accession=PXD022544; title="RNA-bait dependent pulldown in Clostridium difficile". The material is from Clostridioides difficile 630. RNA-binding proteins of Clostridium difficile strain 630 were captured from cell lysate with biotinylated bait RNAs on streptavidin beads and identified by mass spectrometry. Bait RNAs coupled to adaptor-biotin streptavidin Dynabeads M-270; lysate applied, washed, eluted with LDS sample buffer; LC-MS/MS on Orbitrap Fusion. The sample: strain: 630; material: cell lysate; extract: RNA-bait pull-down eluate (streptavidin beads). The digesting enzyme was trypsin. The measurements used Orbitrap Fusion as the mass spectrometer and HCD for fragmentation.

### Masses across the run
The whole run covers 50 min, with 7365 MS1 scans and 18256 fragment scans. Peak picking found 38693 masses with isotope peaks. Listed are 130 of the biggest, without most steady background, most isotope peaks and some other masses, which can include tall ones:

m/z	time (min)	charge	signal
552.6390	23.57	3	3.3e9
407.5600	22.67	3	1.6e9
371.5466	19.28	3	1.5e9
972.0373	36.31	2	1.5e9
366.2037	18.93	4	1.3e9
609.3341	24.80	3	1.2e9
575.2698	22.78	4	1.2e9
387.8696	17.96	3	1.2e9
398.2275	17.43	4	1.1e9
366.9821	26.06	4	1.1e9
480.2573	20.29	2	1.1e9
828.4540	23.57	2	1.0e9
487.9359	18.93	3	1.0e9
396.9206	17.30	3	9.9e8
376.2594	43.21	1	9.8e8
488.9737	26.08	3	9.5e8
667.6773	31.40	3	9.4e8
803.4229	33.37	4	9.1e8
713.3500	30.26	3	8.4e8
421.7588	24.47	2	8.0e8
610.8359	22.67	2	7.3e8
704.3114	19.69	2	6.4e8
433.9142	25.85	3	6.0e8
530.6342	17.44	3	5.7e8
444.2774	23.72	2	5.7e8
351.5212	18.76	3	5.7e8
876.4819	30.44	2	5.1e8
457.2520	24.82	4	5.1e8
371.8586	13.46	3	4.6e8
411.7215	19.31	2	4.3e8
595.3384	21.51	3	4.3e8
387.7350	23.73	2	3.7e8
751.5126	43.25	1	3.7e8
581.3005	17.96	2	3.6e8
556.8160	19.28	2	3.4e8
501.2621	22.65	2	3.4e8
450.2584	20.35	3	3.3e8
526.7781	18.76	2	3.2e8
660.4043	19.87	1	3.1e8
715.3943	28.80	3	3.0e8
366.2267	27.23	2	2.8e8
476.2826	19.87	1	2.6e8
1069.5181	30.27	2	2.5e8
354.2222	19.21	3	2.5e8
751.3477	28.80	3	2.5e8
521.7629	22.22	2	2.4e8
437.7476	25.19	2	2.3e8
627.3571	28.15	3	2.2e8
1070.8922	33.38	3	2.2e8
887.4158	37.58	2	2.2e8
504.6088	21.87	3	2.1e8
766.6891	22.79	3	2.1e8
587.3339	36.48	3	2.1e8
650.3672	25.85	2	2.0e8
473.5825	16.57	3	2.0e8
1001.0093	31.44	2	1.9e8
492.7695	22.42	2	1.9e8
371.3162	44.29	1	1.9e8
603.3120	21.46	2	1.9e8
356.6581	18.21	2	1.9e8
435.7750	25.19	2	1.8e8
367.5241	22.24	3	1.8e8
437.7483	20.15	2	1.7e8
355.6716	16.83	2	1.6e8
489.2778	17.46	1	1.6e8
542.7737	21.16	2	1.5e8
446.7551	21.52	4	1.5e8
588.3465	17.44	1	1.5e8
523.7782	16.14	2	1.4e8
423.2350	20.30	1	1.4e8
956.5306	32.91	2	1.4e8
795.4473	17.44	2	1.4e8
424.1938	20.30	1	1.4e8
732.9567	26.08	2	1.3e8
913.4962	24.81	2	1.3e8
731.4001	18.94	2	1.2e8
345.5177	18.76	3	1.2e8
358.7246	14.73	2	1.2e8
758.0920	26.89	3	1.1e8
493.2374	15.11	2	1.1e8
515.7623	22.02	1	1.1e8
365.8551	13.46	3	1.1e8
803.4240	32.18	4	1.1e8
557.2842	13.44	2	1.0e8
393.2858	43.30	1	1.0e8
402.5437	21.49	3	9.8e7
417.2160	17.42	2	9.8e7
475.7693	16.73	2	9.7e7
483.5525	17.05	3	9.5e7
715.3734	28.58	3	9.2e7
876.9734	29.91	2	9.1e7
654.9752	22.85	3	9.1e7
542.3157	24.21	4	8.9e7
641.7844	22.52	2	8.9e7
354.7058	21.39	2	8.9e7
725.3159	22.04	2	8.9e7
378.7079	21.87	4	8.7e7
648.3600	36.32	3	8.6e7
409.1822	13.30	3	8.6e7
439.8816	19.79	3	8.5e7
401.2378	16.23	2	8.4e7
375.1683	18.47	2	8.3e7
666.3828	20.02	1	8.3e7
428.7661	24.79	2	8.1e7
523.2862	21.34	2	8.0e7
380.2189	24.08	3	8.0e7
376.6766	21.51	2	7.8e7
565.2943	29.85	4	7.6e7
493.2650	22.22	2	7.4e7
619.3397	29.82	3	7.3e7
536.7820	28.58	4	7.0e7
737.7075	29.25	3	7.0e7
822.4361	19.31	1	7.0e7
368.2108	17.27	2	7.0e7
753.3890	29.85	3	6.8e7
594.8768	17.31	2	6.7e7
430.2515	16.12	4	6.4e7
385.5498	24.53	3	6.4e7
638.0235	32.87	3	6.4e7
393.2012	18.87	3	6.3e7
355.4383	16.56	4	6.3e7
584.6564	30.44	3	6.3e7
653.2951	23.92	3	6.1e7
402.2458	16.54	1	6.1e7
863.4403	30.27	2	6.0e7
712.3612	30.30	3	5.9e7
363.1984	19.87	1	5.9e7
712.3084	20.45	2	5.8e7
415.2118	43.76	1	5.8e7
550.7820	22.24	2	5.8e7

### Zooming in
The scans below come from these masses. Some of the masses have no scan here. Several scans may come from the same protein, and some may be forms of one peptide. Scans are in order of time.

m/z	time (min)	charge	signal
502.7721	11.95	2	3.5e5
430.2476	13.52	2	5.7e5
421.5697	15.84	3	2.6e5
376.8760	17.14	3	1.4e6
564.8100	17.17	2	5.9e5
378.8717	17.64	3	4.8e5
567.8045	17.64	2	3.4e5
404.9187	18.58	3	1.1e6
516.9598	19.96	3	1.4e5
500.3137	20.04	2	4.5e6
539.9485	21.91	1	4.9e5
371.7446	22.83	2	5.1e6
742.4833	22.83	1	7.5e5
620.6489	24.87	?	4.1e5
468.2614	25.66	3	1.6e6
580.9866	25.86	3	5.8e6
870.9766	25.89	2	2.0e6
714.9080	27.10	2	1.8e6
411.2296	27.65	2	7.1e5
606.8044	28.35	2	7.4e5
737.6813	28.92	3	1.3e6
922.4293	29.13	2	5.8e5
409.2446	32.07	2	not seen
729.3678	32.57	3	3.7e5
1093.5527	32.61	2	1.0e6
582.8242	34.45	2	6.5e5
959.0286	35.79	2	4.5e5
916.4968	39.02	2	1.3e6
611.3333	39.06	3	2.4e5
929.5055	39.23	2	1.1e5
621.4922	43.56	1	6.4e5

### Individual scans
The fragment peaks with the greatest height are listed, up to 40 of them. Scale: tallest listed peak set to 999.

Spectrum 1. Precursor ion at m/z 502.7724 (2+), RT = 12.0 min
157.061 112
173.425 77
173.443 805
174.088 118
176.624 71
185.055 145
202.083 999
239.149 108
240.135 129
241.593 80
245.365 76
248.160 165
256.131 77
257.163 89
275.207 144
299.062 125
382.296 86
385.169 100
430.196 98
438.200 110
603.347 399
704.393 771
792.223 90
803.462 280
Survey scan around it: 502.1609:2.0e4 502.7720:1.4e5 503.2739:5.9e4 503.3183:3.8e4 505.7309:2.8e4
Proposed peptide: SNVTAEQKK - 0.99
Peak annotations: a2 = 174.09, b2-17 = 185.06, b2 = 202.08, internal-QK = 257.16, y2 = 275.21, b4-17 = 385.17, internal-TAEQ = 430.20, y5 = 603.35, y6 = 704.39, y7 = 803.46

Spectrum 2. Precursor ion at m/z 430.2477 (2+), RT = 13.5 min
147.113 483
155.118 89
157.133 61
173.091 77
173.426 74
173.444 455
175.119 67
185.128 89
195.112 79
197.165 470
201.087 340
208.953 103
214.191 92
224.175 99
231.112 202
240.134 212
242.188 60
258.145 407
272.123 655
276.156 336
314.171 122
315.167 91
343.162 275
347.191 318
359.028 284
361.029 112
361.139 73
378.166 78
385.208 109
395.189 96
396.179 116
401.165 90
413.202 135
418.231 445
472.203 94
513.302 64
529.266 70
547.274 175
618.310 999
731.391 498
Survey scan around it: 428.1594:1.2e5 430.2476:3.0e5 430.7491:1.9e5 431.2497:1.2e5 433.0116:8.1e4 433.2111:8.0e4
Proposed peptide: KIAEAAEK - 0.99
Peak annotations: y1 = 147.11, internal-IA-28 = 157.13, internal-AE-28 = 173.09, internal-IA = 185.13, internal-AE = 201.09, a2 = 214.19, b2-18 = 224.18, b2 = 242.19, y2-18 = 258.15, internal-AEA = 272.12, y2 = 276.16, internal-IAE = 314.17, internal-AEAA = 343.16, y3 = 347.19, internal-IAEA = 385.21, internal-EAAE = 401.17, y4 = 418.23, b5 = 513.30, y5-18 = 529.27, y5 = 547.27, y6 = 618.31, y7 = 731.39

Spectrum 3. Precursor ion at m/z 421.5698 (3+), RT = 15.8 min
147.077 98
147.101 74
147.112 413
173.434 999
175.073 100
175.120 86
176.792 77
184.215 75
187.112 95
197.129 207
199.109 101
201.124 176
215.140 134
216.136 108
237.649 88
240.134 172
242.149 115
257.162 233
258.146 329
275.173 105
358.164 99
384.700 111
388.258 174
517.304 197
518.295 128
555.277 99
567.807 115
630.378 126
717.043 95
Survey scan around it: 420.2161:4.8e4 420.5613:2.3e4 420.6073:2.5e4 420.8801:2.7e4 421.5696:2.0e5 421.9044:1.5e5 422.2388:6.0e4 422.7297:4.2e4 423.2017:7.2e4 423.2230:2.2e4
Proposed peptide: KSSSKDIEIQK - 0.99
Peak annotations: y1 = 147.11, b2-17 = 199.11, b2 = 216.14, y2-18 = 257.16, y2-17 = 258.15, y2 = 275.17, internal-DIE = 358.16, y3 = 388.26, y4 = 517.30, b5 = 518.30, y10^2 = 567.81, y5 = 630.38

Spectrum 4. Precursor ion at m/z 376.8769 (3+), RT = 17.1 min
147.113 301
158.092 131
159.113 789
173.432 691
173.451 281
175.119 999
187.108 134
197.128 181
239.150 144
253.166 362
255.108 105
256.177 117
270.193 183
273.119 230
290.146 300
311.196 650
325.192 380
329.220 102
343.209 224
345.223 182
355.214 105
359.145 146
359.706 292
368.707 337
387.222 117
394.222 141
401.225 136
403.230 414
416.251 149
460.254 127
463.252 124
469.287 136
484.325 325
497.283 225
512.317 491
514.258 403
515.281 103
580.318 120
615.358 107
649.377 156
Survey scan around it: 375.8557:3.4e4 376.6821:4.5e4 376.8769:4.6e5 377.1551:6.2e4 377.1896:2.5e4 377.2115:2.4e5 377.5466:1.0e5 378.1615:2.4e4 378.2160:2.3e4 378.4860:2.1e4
Proposed peptide: SVRPGTQIDR - 0.99
Peak annotations: y1-17 = 158.09, a2 = 159.11, y1 = 175.12, b2 = 187.11, internal-VR = 256.18, y2-17 = 273.12, y2 = 290.15, b3 = 343.21, y3 = 403.23, a5 = 469.29, b5 = 497.28, y4-17 = 514.26, b6-18 = 580.32

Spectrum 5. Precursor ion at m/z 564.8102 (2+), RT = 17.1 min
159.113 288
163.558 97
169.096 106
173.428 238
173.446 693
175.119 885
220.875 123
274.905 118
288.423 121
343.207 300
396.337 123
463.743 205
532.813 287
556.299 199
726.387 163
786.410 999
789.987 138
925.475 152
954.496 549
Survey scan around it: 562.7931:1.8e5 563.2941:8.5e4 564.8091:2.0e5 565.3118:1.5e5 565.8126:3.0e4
Proposed peptide: SVRPGTQIDR - 0.90
Peak annotations: a2 = 159.11, b2-18 = 169.10, y1 = 175.12, b3 = 343.21, prec-17^2 = 556.30, b7 = 726.39, y7 = 786.41, y8-17 = 925.48, b9 = 954.50

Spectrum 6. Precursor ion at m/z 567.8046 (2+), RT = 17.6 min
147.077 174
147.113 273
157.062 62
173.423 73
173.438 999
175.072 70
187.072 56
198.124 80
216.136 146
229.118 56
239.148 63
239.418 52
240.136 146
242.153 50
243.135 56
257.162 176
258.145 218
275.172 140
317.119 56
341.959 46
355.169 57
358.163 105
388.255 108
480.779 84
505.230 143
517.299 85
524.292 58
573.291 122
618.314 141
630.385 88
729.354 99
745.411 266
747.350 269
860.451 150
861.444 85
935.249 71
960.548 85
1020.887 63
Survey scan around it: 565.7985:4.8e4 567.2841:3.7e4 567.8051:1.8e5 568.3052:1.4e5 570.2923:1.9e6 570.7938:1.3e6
Compared with scan 3, this peptide measures about 128.09 Da lighter. Recurring here: scan 3's y1, y2, y3, y4 and y5.
Proposed peptide: SSSKDIEIQK - 0.99
Peak annotations: a2 = 147.08, y1 = 147.11, b2-18 = 157.06, b2 = 175.07, internal-SK-18 = 198.12, internal-SK = 216.14, internal-DI = 229.12, internal-IQ = 242.15, internal-IE = 243.14, y2-18 = 257.16, y2-17 = 258.15, y2 = 275.17, internal-DIE = 358.16, y3 = 388.26, y8^2 = 480.78, b5 = 505.23, y4 = 517.30, y9^2 = 524.29, b6 = 618.31, y5 = 630.39, b7-18 = 729.35, y6 = 745.41, b7 = 747.35, b8 = 860.45, y8 = 960.55

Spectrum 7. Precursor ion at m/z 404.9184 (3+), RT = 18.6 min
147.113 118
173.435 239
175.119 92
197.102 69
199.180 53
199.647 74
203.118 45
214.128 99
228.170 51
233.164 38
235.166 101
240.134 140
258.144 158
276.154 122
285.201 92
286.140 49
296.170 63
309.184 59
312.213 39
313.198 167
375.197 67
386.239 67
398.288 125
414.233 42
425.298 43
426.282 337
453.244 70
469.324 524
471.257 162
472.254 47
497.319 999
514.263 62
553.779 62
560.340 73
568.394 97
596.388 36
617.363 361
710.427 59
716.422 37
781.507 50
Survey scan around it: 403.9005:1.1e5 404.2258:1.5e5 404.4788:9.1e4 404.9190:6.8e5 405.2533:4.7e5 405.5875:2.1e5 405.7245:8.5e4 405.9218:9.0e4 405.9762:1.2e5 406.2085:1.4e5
Proposed peptide: GRVLAVGGVKEK - 0.99
Peak annotations: y1 = 147.11, b2-17 = 197.10, b2 = 214.13, internal-VK = 228.17, y2-18 = 258.14, y2 = 276.15, a3 = 285.20, b3-17 = 296.17, y6^2 = 309.18, b3 = 313.20, y3-18 = 386.24, a4 = 398.29, internal-GVKE = 414.23, b4 = 426.28, a5 = 469.32, b5 = 497.32, y5 = 560.34, a6 = 568.39, b6 = 596.39, y6 = 617.36, b8 = 710.43, y7 = 716.42

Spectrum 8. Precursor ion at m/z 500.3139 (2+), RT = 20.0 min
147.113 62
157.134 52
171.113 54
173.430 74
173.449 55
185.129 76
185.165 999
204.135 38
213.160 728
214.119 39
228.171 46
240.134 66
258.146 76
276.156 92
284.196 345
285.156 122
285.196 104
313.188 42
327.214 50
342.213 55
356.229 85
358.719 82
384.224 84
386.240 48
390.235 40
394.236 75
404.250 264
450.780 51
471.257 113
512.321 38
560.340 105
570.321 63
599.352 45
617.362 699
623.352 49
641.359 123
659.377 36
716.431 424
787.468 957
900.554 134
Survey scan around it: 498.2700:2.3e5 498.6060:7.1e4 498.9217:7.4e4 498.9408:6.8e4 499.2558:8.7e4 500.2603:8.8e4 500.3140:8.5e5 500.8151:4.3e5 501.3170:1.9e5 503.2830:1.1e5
Compared with scan 7, the neutral mass is about 213.12 Da lighter. Recurring here: scan 7's y1, y2, y5, y6 and y7. Shifted by that mass: scan 7's b4 to 213.16 (b2 here), b5 to 284.20 (b3 here).
Proposed peptide: VLAVGGVKEK - 0.99
Peak annotations: y1 = 147.11, internal-LA-28 = 157.13, internal-AV = 171.11, internal-LA = 185.13, a2 = 185.17, b2 = 213.16, internal-VGG = 214.12, internal-VK = 228.17, y2-18 = 258.15, y2 = 276.16, b3 = 284.20, internal-AVGG = 285.16, internal-VGGV = 313.19, internal-GGVK = 342.21, y7^2 = 358.72, y3-18 = 386.24, y8^2 = 394.24, y3 = 404.25, y9^2 = 450.78, y5 = 560.34, y6-18 = 599.35, y6 = 617.36, y7 = 716.43, y8 = 787.47, y9 = 900.55

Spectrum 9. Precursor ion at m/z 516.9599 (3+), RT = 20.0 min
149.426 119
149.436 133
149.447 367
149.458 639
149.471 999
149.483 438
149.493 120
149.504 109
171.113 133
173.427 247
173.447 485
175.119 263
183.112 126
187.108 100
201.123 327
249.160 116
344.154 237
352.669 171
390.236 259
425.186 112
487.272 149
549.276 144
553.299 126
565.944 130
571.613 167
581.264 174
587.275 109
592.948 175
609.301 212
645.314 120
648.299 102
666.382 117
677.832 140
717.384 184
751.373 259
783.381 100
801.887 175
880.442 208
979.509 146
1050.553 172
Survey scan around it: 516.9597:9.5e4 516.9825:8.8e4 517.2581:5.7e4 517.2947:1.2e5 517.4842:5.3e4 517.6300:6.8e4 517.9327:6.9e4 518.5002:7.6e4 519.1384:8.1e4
Proposed peptide: KALSVAVYNHYKR - 0.80
Peak annotations: y1 = 175.12, b2-17 = 183.11, y5 = 717.38, y6 = 880.44, y7 = 979.51, y8 = 1050.55

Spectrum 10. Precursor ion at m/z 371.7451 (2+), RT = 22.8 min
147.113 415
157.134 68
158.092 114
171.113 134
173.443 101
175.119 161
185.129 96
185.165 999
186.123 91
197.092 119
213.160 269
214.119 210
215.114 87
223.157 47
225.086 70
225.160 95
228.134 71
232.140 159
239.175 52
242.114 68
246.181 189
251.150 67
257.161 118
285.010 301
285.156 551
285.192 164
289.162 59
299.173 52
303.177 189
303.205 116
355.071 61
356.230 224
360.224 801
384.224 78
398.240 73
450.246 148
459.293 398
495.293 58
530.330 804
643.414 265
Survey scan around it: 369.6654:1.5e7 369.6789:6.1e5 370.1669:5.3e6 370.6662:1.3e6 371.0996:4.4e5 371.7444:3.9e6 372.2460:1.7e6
Compared with scan 8, the neutral mass is about 257.14 Da lighter. Shared peaks include that scan's b2 and y1. Moved by the same mass: scan 8's y5 to 303.21 (y3 here), y6 to 360.22 (y4 here), y7 to 459.29 (y5 here), y8 to 530.33 (y6 here), y9 to 643.41 (y7 here).
Proposed peptide: VLAVGGVK - 0.99
Peak annotations: y1 = 147.11, internal-LA-28 = 157.13, internal-AV = 171.11, internal-LA = 185.13, a2 = 185.17, b2 = 213.16, internal-VGG = 214.12, internal-AVG = 228.13, y2 = 246.18, internal-AVGG = 285.16, y3-18 = 285.19, y3 = 303.21, y4 = 360.22, y5 = 459.29, y6 = 530.33, y7 = 643.41

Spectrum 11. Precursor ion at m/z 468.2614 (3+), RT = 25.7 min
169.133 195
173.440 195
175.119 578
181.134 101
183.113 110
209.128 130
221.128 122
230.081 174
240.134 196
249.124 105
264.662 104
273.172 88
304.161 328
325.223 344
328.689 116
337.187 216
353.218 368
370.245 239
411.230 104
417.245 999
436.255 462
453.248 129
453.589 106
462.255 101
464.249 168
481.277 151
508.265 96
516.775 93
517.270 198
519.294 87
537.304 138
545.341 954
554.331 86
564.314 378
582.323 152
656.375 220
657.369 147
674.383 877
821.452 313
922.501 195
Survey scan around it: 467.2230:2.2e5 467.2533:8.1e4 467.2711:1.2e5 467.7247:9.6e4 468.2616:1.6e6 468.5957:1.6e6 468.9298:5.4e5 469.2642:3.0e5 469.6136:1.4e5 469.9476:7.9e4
Proposed peptide: no peptide assigned

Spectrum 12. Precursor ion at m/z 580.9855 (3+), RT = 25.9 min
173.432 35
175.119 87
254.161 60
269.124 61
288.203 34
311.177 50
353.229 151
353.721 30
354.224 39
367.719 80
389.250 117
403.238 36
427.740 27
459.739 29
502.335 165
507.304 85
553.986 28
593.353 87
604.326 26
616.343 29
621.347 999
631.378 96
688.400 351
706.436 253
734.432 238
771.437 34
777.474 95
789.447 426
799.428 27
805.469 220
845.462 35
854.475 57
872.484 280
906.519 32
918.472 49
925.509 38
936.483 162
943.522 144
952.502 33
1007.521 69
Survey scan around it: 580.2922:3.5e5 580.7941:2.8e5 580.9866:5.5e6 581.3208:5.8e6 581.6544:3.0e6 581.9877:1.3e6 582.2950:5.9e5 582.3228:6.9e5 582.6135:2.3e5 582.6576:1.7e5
Proposed peptide: RPVPGNIAM(ox)TGEITLR - 0.99
Peak annotations: y1 = 175.12, b2 = 254.16, internal-PGN = 269.12, y2 = 288.20, b6^2 = 311.18, b3 = 353.23, b7^2 = 367.72, y3 = 389.25, b8^2 = 403.24, y8-18^2 = 459.74, y4 = 502.34, b5 = 507.30, a6 = 593.35, b6-17 = 604.33, b6 = 621.35, y5 = 631.38, y6 = 688.40, a7 = 706.44, b7 = 734.43, y7-18 = 771.44, a8 = 777.47, y7 = 789.45, b8 = 805.47, y8-64 = 872.48, y8-18 = 918.47, y8 = 936.48, y9-64 = 943.52, b9 = 952.50, y9 = 1007.52

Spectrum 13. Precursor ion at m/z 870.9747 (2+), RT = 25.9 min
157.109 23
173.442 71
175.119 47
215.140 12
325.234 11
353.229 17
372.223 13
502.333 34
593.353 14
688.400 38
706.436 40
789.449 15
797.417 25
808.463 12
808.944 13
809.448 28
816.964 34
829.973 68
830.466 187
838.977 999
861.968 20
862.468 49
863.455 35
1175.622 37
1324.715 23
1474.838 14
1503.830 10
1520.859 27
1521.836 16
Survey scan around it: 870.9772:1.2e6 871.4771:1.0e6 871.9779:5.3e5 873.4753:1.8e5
Same neutral mass as scan 12, in a different charge state and at about the same time. The peaks in common include that scan's b3, y1, y4, y6 and y7.
Proposed peptide: RPVPGNIAM(ox)TGEITLR - 0.90
Peak annotations: y1-18 = 157.11, y1 = 175.12, a3 = 325.23, b3 = 353.23, y3-17 = 372.22, y4 = 502.33, y6 = 688.40, y7 = 789.45, prec-64^2 = 838.98, prec-18^2 = 861.97, prec-17^2 = 862.47, b12-64 = 1175.62, y13-64 = 1324.72

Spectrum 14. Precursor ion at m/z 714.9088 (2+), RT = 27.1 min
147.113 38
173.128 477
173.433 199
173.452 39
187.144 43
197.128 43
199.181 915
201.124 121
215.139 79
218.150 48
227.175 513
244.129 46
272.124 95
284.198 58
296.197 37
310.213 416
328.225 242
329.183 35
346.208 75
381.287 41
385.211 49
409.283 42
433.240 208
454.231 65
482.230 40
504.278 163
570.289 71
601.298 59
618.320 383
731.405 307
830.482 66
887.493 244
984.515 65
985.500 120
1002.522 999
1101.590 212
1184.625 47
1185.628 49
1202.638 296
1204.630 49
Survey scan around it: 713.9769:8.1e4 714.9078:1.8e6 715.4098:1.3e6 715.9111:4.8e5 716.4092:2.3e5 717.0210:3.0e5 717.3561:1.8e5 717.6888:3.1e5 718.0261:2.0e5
Proposed peptide: IITVN(deam)GVINASQAK - 0.99
Peak annotations: y1 = 147.11, internal-IT-28 = 187.14, internal-IT-18 = 197.13, a2 = 199.18, y2-17 = 201.12, internal-IT = 215.14, y2 = 218.15, b2 = 227.18, internal-VN(deam)G = 272.12, b3-18 = 310.21, b3 = 328.23, y3-17 = 329.18, y3 = 346.21, internal-N(deam)GVI = 385.21, b4-18 = 409.28, y4 = 433.24, y5 = 504.28, y6-17 = 601.30, y6 = 618.32, y7 = 731.41, y9 = 887.49, y10-18 = 984.52, y10-17 = 985.50, y10 = 1002.52, y11 = 1101.59, y12-18 = 1184.63, y12-18 13C = 1185.63, y12 = 1202.64

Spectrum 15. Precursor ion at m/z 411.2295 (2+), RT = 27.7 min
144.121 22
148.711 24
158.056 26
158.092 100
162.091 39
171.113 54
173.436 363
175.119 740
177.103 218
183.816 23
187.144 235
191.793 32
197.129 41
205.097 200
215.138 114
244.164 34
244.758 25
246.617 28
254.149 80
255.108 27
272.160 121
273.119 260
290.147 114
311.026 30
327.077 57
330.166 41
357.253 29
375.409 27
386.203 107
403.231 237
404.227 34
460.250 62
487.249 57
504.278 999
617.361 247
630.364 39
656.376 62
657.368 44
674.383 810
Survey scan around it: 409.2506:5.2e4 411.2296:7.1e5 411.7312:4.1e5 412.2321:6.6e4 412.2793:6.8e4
Proposed peptide: FGITIDR - 0.99
Peak annotations: y1-17 = 158.09, internal-GI = 171.11, y1 = 175.12, a2 = 177.10, internal-IT-28 = 187.14, internal-IT-18 = 197.13, b2 = 205.10, internal-IT = 215.14, internal-GIT-18 = 254.15, internal-GIT = 272.16, y2-17 = 273.12, y2 = 290.15, internal-TID = 330.17, y3-17 = 386.20, y3 = 403.23, y4-17 = 487.25, y4 = 504.28, y5 = 617.36, y6-18 = 656.38, y6 = 674.38

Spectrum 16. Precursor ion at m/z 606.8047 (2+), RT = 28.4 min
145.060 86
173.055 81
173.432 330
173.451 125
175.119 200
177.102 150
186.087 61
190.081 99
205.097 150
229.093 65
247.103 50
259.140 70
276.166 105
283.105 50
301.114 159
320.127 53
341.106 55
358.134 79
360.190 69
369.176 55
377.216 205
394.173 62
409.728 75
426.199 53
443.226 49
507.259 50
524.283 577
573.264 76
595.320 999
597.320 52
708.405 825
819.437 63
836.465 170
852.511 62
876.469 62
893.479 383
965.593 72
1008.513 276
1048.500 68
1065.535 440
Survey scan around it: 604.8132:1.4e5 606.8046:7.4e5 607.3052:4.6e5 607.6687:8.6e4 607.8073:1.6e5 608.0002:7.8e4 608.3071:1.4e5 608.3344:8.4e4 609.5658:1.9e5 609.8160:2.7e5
Proposed peptide: FGN(deam)GQLAFTTR - 0.99
Peak annotations: internal-GN(deam)-28 = 145.06, internal-GN(deam) = 173.06, y1 = 175.12, a2 = 177.10, internal-GQ = 186.09, b2 = 205.10, y2-17 = 259.14, y2 = 276.17, internal-N(deam)GQ = 301.11, b3 = 320.13, internal-GN(deam)GQ = 358.13, y3-17 = 360.19, y3 = 377.22, y7-18^2 = 409.73, y4-17 = 507.26, y4 = 524.28, y5 = 595.32, y6 = 708.41, y7-17 = 819.44, y7 = 836.47, y8 = 893.48, y9 = 1008.51, y10-17 = 1048.50, y10 = 1065.54

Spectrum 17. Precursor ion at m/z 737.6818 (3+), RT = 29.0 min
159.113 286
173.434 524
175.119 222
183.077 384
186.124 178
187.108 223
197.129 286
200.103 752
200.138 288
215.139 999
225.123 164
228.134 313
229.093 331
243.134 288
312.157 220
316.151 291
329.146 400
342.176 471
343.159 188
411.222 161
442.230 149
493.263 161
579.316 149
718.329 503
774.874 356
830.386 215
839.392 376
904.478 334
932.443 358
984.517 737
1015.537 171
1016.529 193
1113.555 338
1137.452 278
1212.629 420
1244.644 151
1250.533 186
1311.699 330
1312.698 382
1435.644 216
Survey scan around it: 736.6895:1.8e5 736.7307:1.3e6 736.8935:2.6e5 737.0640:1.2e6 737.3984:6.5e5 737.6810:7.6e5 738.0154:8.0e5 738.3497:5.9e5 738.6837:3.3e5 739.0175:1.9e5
Proposed peptide: unknown

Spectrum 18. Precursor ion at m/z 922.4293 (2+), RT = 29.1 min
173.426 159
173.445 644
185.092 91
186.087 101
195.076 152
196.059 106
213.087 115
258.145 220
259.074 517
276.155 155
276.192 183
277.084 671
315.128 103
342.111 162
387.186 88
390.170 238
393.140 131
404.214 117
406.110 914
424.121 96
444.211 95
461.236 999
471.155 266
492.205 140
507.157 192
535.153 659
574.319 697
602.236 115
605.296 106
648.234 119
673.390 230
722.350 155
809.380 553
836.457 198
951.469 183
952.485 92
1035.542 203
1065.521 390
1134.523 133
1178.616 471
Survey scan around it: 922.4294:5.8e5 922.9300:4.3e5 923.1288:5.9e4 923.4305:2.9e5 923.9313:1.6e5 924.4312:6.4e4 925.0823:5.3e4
Proposed peptide: EM(ox)M(ox)EILNDYVIGQEK - 0.99
Peak annotations: internal-GQ = 186.09, b2-64 = 213.09, y2-18 = 258.15, b2-18 = 259.07, y2 = 276.16, b2 = 277.08, internal-GQE = 315.13, y3-17 = 387.19, internal-M(ox)EI = 390.17, internal-NDY = 393.14, y3 = 404.21, b3-18 = 406.11, b3 = 424.12, y4-17 = 444.21, y4 = 461.24, internal-NDYV = 492.21, b4-18 = 535.15, y5 = 574.32, b5-18 = 648.23, y6 = 673.39, y7 = 836.46, y8 = 951.47, y9 = 1065.52, y10 = 1178.62

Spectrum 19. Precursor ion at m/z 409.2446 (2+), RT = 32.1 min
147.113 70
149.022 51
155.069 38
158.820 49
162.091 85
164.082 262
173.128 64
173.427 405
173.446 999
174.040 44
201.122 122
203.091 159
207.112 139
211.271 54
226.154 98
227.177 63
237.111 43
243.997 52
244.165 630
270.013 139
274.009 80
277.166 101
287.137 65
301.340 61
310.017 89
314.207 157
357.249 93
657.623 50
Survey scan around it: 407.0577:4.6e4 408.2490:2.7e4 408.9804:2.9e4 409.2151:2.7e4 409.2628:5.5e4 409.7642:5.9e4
Proposed peptide: LLSM(ox)LPK - 0.65
Peak annotations: y1 = 147.11, y2-18 = 226.15, b2 = 227.18, y2 = 244.17, b3 = 314.21, y3 = 357.25

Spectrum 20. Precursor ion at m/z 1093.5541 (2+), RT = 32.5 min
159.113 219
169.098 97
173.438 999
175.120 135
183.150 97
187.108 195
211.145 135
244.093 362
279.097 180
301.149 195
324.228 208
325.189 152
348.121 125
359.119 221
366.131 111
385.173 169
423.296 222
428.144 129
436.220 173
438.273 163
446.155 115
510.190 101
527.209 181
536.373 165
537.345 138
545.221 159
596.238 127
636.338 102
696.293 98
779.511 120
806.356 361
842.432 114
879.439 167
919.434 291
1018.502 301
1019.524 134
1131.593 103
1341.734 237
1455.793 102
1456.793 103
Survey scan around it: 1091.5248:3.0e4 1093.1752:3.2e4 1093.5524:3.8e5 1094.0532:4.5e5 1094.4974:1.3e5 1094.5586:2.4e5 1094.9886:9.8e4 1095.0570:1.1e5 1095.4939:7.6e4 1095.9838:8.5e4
Proposed peptide: SVNEDSVNPIIVLKDQEESA - 0.90
Peak annotations: a2 = 159.11, b2-18 = 169.10, b2 = 187.11, b3 = 301.15, internal-PII = 324.23, internal-NPI = 325.19, internal-NED = 359.12, internal-PIIV = 423.30, internal-NPII = 438.27, internal-NEDS = 446.16, b5-18 = 527.21, b5 = 545.22, y7 = 806.36, y8 = 919.43, y9 = 1018.50, y10 = 1131.59, y12 = 1341.73, y13 = 1455.79, y13 13C = 1456.79

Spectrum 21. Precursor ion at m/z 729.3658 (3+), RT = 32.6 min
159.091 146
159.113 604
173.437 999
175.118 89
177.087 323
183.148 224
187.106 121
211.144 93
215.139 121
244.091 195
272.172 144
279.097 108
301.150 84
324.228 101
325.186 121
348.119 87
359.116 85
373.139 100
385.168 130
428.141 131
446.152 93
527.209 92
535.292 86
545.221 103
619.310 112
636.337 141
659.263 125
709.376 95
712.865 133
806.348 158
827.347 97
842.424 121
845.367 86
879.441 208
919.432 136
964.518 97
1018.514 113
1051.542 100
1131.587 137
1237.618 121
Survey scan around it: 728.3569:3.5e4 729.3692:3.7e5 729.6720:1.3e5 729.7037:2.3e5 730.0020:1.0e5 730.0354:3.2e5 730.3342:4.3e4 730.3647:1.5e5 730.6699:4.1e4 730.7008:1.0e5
Same neutral mass as scan 20, at another charge and at about the same time. The peaks in common include scan 20's b2, b3, b5, y7, y8, y9 and y10.
Proposed peptide: SVNEDSVNPIIVLKDQEESA - 0.90
Peak annotations: a2 = 159.11, y2 = 177.09, b2 = 187.11, b3 = 301.15, internal-PII = 324.23, internal-NPI = 325.19, internal-NEDS = 446.15, b5-18 = 527.21, b5 = 545.22, y7 = 806.35, b8-18 = 827.35, b8 = 845.37, y8 = 919.43, y9 = 1018.51, y10 = 1131.59

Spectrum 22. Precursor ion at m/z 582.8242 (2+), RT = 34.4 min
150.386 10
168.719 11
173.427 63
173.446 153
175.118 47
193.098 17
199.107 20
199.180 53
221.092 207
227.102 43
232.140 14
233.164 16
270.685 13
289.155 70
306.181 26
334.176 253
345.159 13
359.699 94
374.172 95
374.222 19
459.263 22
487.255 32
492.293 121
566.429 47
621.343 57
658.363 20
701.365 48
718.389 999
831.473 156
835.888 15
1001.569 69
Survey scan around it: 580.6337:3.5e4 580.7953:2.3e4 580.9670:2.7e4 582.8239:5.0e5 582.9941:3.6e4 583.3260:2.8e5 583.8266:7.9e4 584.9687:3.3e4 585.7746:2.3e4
Proposed peptide: YGIIPEFIGR - 0.99
Peak annotations: y1 = 175.12, a2 = 193.10, internal-PE-28 = 199.11, b2 = 221.09, internal-PE = 227.10, y2 = 232.14, a3 = 306.18, b3 = 334.18, y6^2 = 359.70, internal-PEF = 374.17, internal-IPEF = 487.26, y4 = 492.29, y5 = 621.34, y6-17 = 701.37, y6 = 718.39, y7 = 831.47, y9 = 1001.57

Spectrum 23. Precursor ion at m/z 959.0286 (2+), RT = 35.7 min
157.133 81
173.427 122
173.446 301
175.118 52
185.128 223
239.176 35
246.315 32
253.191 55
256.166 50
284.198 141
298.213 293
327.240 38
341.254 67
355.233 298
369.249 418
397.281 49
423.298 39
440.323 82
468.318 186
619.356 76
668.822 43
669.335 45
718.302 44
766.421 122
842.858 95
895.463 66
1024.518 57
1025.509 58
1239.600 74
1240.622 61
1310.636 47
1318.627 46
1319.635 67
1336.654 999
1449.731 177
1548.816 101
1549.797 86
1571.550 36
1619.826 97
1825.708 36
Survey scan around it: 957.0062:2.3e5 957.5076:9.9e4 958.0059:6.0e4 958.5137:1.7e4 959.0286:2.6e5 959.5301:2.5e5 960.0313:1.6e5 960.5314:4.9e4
Proposed peptide: ALLAVIPSQEEFPYAIR - 0.75
Peak annotations: a2 = 157.13, y1 = 175.12, b2 = 185.13, internal-LAV = 284.20, b3 = 298.21, a4 = 341.25, b4 = 369.25, internal-LLAV = 397.28, a5 = 440.32, b5 = 468.32, y5 = 619.36, y11^2 = 668.82, internal-PSQEEF = 718.30, y6 = 766.42, y7 = 895.46, y8 = 1024.52, y10 = 1239.60, y11-18 = 1318.63, y11-17 = 1319.64, y11 = 1336.65, y12 = 1449.73, y13 = 1548.82, y14 = 1619.83

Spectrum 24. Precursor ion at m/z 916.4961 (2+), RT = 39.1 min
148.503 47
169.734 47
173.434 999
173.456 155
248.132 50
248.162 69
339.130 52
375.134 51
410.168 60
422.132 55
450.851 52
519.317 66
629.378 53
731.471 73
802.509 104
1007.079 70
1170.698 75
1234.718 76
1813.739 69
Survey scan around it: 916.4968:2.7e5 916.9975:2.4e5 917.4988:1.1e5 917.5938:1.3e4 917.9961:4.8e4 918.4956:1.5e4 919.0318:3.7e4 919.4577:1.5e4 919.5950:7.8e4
Proposed peptide: DGPSAGITM(ox)ALAVISALTK - 0.90
Peak annotations: y2 = 248.16, b4-18 = 339.13, b5-18 = 410.17, y5 = 519.32, y7 = 731.47, y8 = 802.51, y12 = 1234.72

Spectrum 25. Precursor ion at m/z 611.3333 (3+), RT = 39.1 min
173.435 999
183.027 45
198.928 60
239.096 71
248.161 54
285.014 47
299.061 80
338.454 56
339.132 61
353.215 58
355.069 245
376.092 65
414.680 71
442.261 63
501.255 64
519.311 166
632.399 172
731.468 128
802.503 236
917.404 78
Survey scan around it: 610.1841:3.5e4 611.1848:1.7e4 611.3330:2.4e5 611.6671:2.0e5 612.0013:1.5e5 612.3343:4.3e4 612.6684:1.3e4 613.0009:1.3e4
The same neutral mass as scan 24, in a different charge state and at about the same time. The peaks in common include that scan's y2, y5, y7 and y8.
Proposed peptide: DGPSAGITM(ox)ALAVISALTK - 0.90
Peak annotations: y2 = 248.16, b4-18 = 339.13, y5 = 519.31, y6 = 632.40, y7 = 731.47, y8 = 802.50, b10 = 917.40

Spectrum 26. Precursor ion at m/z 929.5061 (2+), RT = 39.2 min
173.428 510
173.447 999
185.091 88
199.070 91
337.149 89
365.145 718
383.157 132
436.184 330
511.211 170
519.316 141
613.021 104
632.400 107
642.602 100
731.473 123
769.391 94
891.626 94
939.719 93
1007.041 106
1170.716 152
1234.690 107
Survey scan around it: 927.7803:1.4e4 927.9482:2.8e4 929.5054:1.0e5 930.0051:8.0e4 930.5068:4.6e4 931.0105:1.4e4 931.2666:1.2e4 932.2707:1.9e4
Proposed peptide: (+26)-DGPSAGITM(ox)ALAVISALTK - 0.40
Peak annotations: internal-PS = 185.09, b2 = 199.07, b4-18 = 365.15, b4 = 383.16, b5-18 = 436.18, b6 = 511.21, y5 = 519.32, y6 = 632.40, y7 = 731.47, y12-64 = 1170.72, y12 = 1234.69

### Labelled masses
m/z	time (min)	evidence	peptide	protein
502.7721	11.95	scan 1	SNVTAEQKK	Nitrite and sulfite reductase subunit (Q187A4)
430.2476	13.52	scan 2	KIAEAAEK	Nitrite and sulfite reductase subunit (Q187A4)
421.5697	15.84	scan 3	KSSSKDIEIQK	clpX
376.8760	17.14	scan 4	SVRPGTQIDR	Nitrite and sulfite reductase subunit (Q187A4)
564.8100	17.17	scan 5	SVRPGTQIDR	Nitrite and sulfite reductase subunit (Q187A4)
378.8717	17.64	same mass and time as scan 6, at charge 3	SSSKDIEIQK	clpX
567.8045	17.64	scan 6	SSSKDIEIQK	clpX
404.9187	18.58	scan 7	GRVLAVGGVKEK	lon
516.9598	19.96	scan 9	KALSVAVYNHYKR (uncertain)	clpX, if the peptide is right
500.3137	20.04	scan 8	VLAVGGVKEK	lon
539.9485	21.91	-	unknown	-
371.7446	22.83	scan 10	VLAVGGVK	lon
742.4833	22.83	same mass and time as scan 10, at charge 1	VLAVGGVK	lon
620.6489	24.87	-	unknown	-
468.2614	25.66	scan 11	unknown	-
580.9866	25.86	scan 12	RPVPGNIAM(ox)TGEITLR	lon
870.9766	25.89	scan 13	RPVPGNIAM(ox)TGEITLR	lon
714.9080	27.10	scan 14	IITVN(deam)GVINASQAK	Nitrite and sulfite reductase subunit (Q187A4)
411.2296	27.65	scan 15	FGITIDR	Nitrite and sulfite reductase subunit (Q187A4)
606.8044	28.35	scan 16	FGN(deam)GQLAFTTR	Nitrite and sulfite reductase subunit (Q187A4)
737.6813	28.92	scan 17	unknown	-
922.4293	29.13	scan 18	EM(ox)M(ox)EILNDYVIGQEK	clpX
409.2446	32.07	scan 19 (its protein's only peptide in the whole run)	LLSM(ox)LPK (uncertain)	atpB, if the peptide is right (rests on one peptide)
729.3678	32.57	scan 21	SVNEDSVNPIIVLKDQEESA	clpX
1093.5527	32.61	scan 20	SVNEDSVNPIIVLKDQEESA	clpX
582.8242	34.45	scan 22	YGIIPEFIGR	clpX
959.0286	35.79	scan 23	ALLAVIPSQEEFPYAIR (uncertain)	-
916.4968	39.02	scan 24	DGPSAGITM(ox)ALAVISALTK	lon
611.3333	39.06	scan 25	DGPSAGITM(ox)ALAVISALTK	lon
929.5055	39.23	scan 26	(+26)-DGPSAGITM(ox)ALAVISALTK (only a guess)	lon, if the peptide is right
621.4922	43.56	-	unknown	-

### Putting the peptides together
- Scans 1, 2, 4, 5, 14, 15 and 16: 6 peptides of Nitrite and sulfite reductase subunit (CD630_17960, Q187A4). These scans cover residues 2-10, 30-62, 237-246 and 274-280 of its 315 residues.
- Scans 3, 6, 18, 20, 21 and 22: 5 peptides of ATP-dependent Clp protease ATP-binding subunit ClpX (clpX, Q180E8). These scans cover residues 65-79, 99-109, 293-302 and 397-416 of its 416 residues. Scan 9 may belong here too.
- Scans 7, 8, 10, 12, 13, 24 and 25: 5 peptides of Lon protease (lon, Q180E4). These scans cover residues 683-729 of its 787 residues. Scan 26 may belong here too.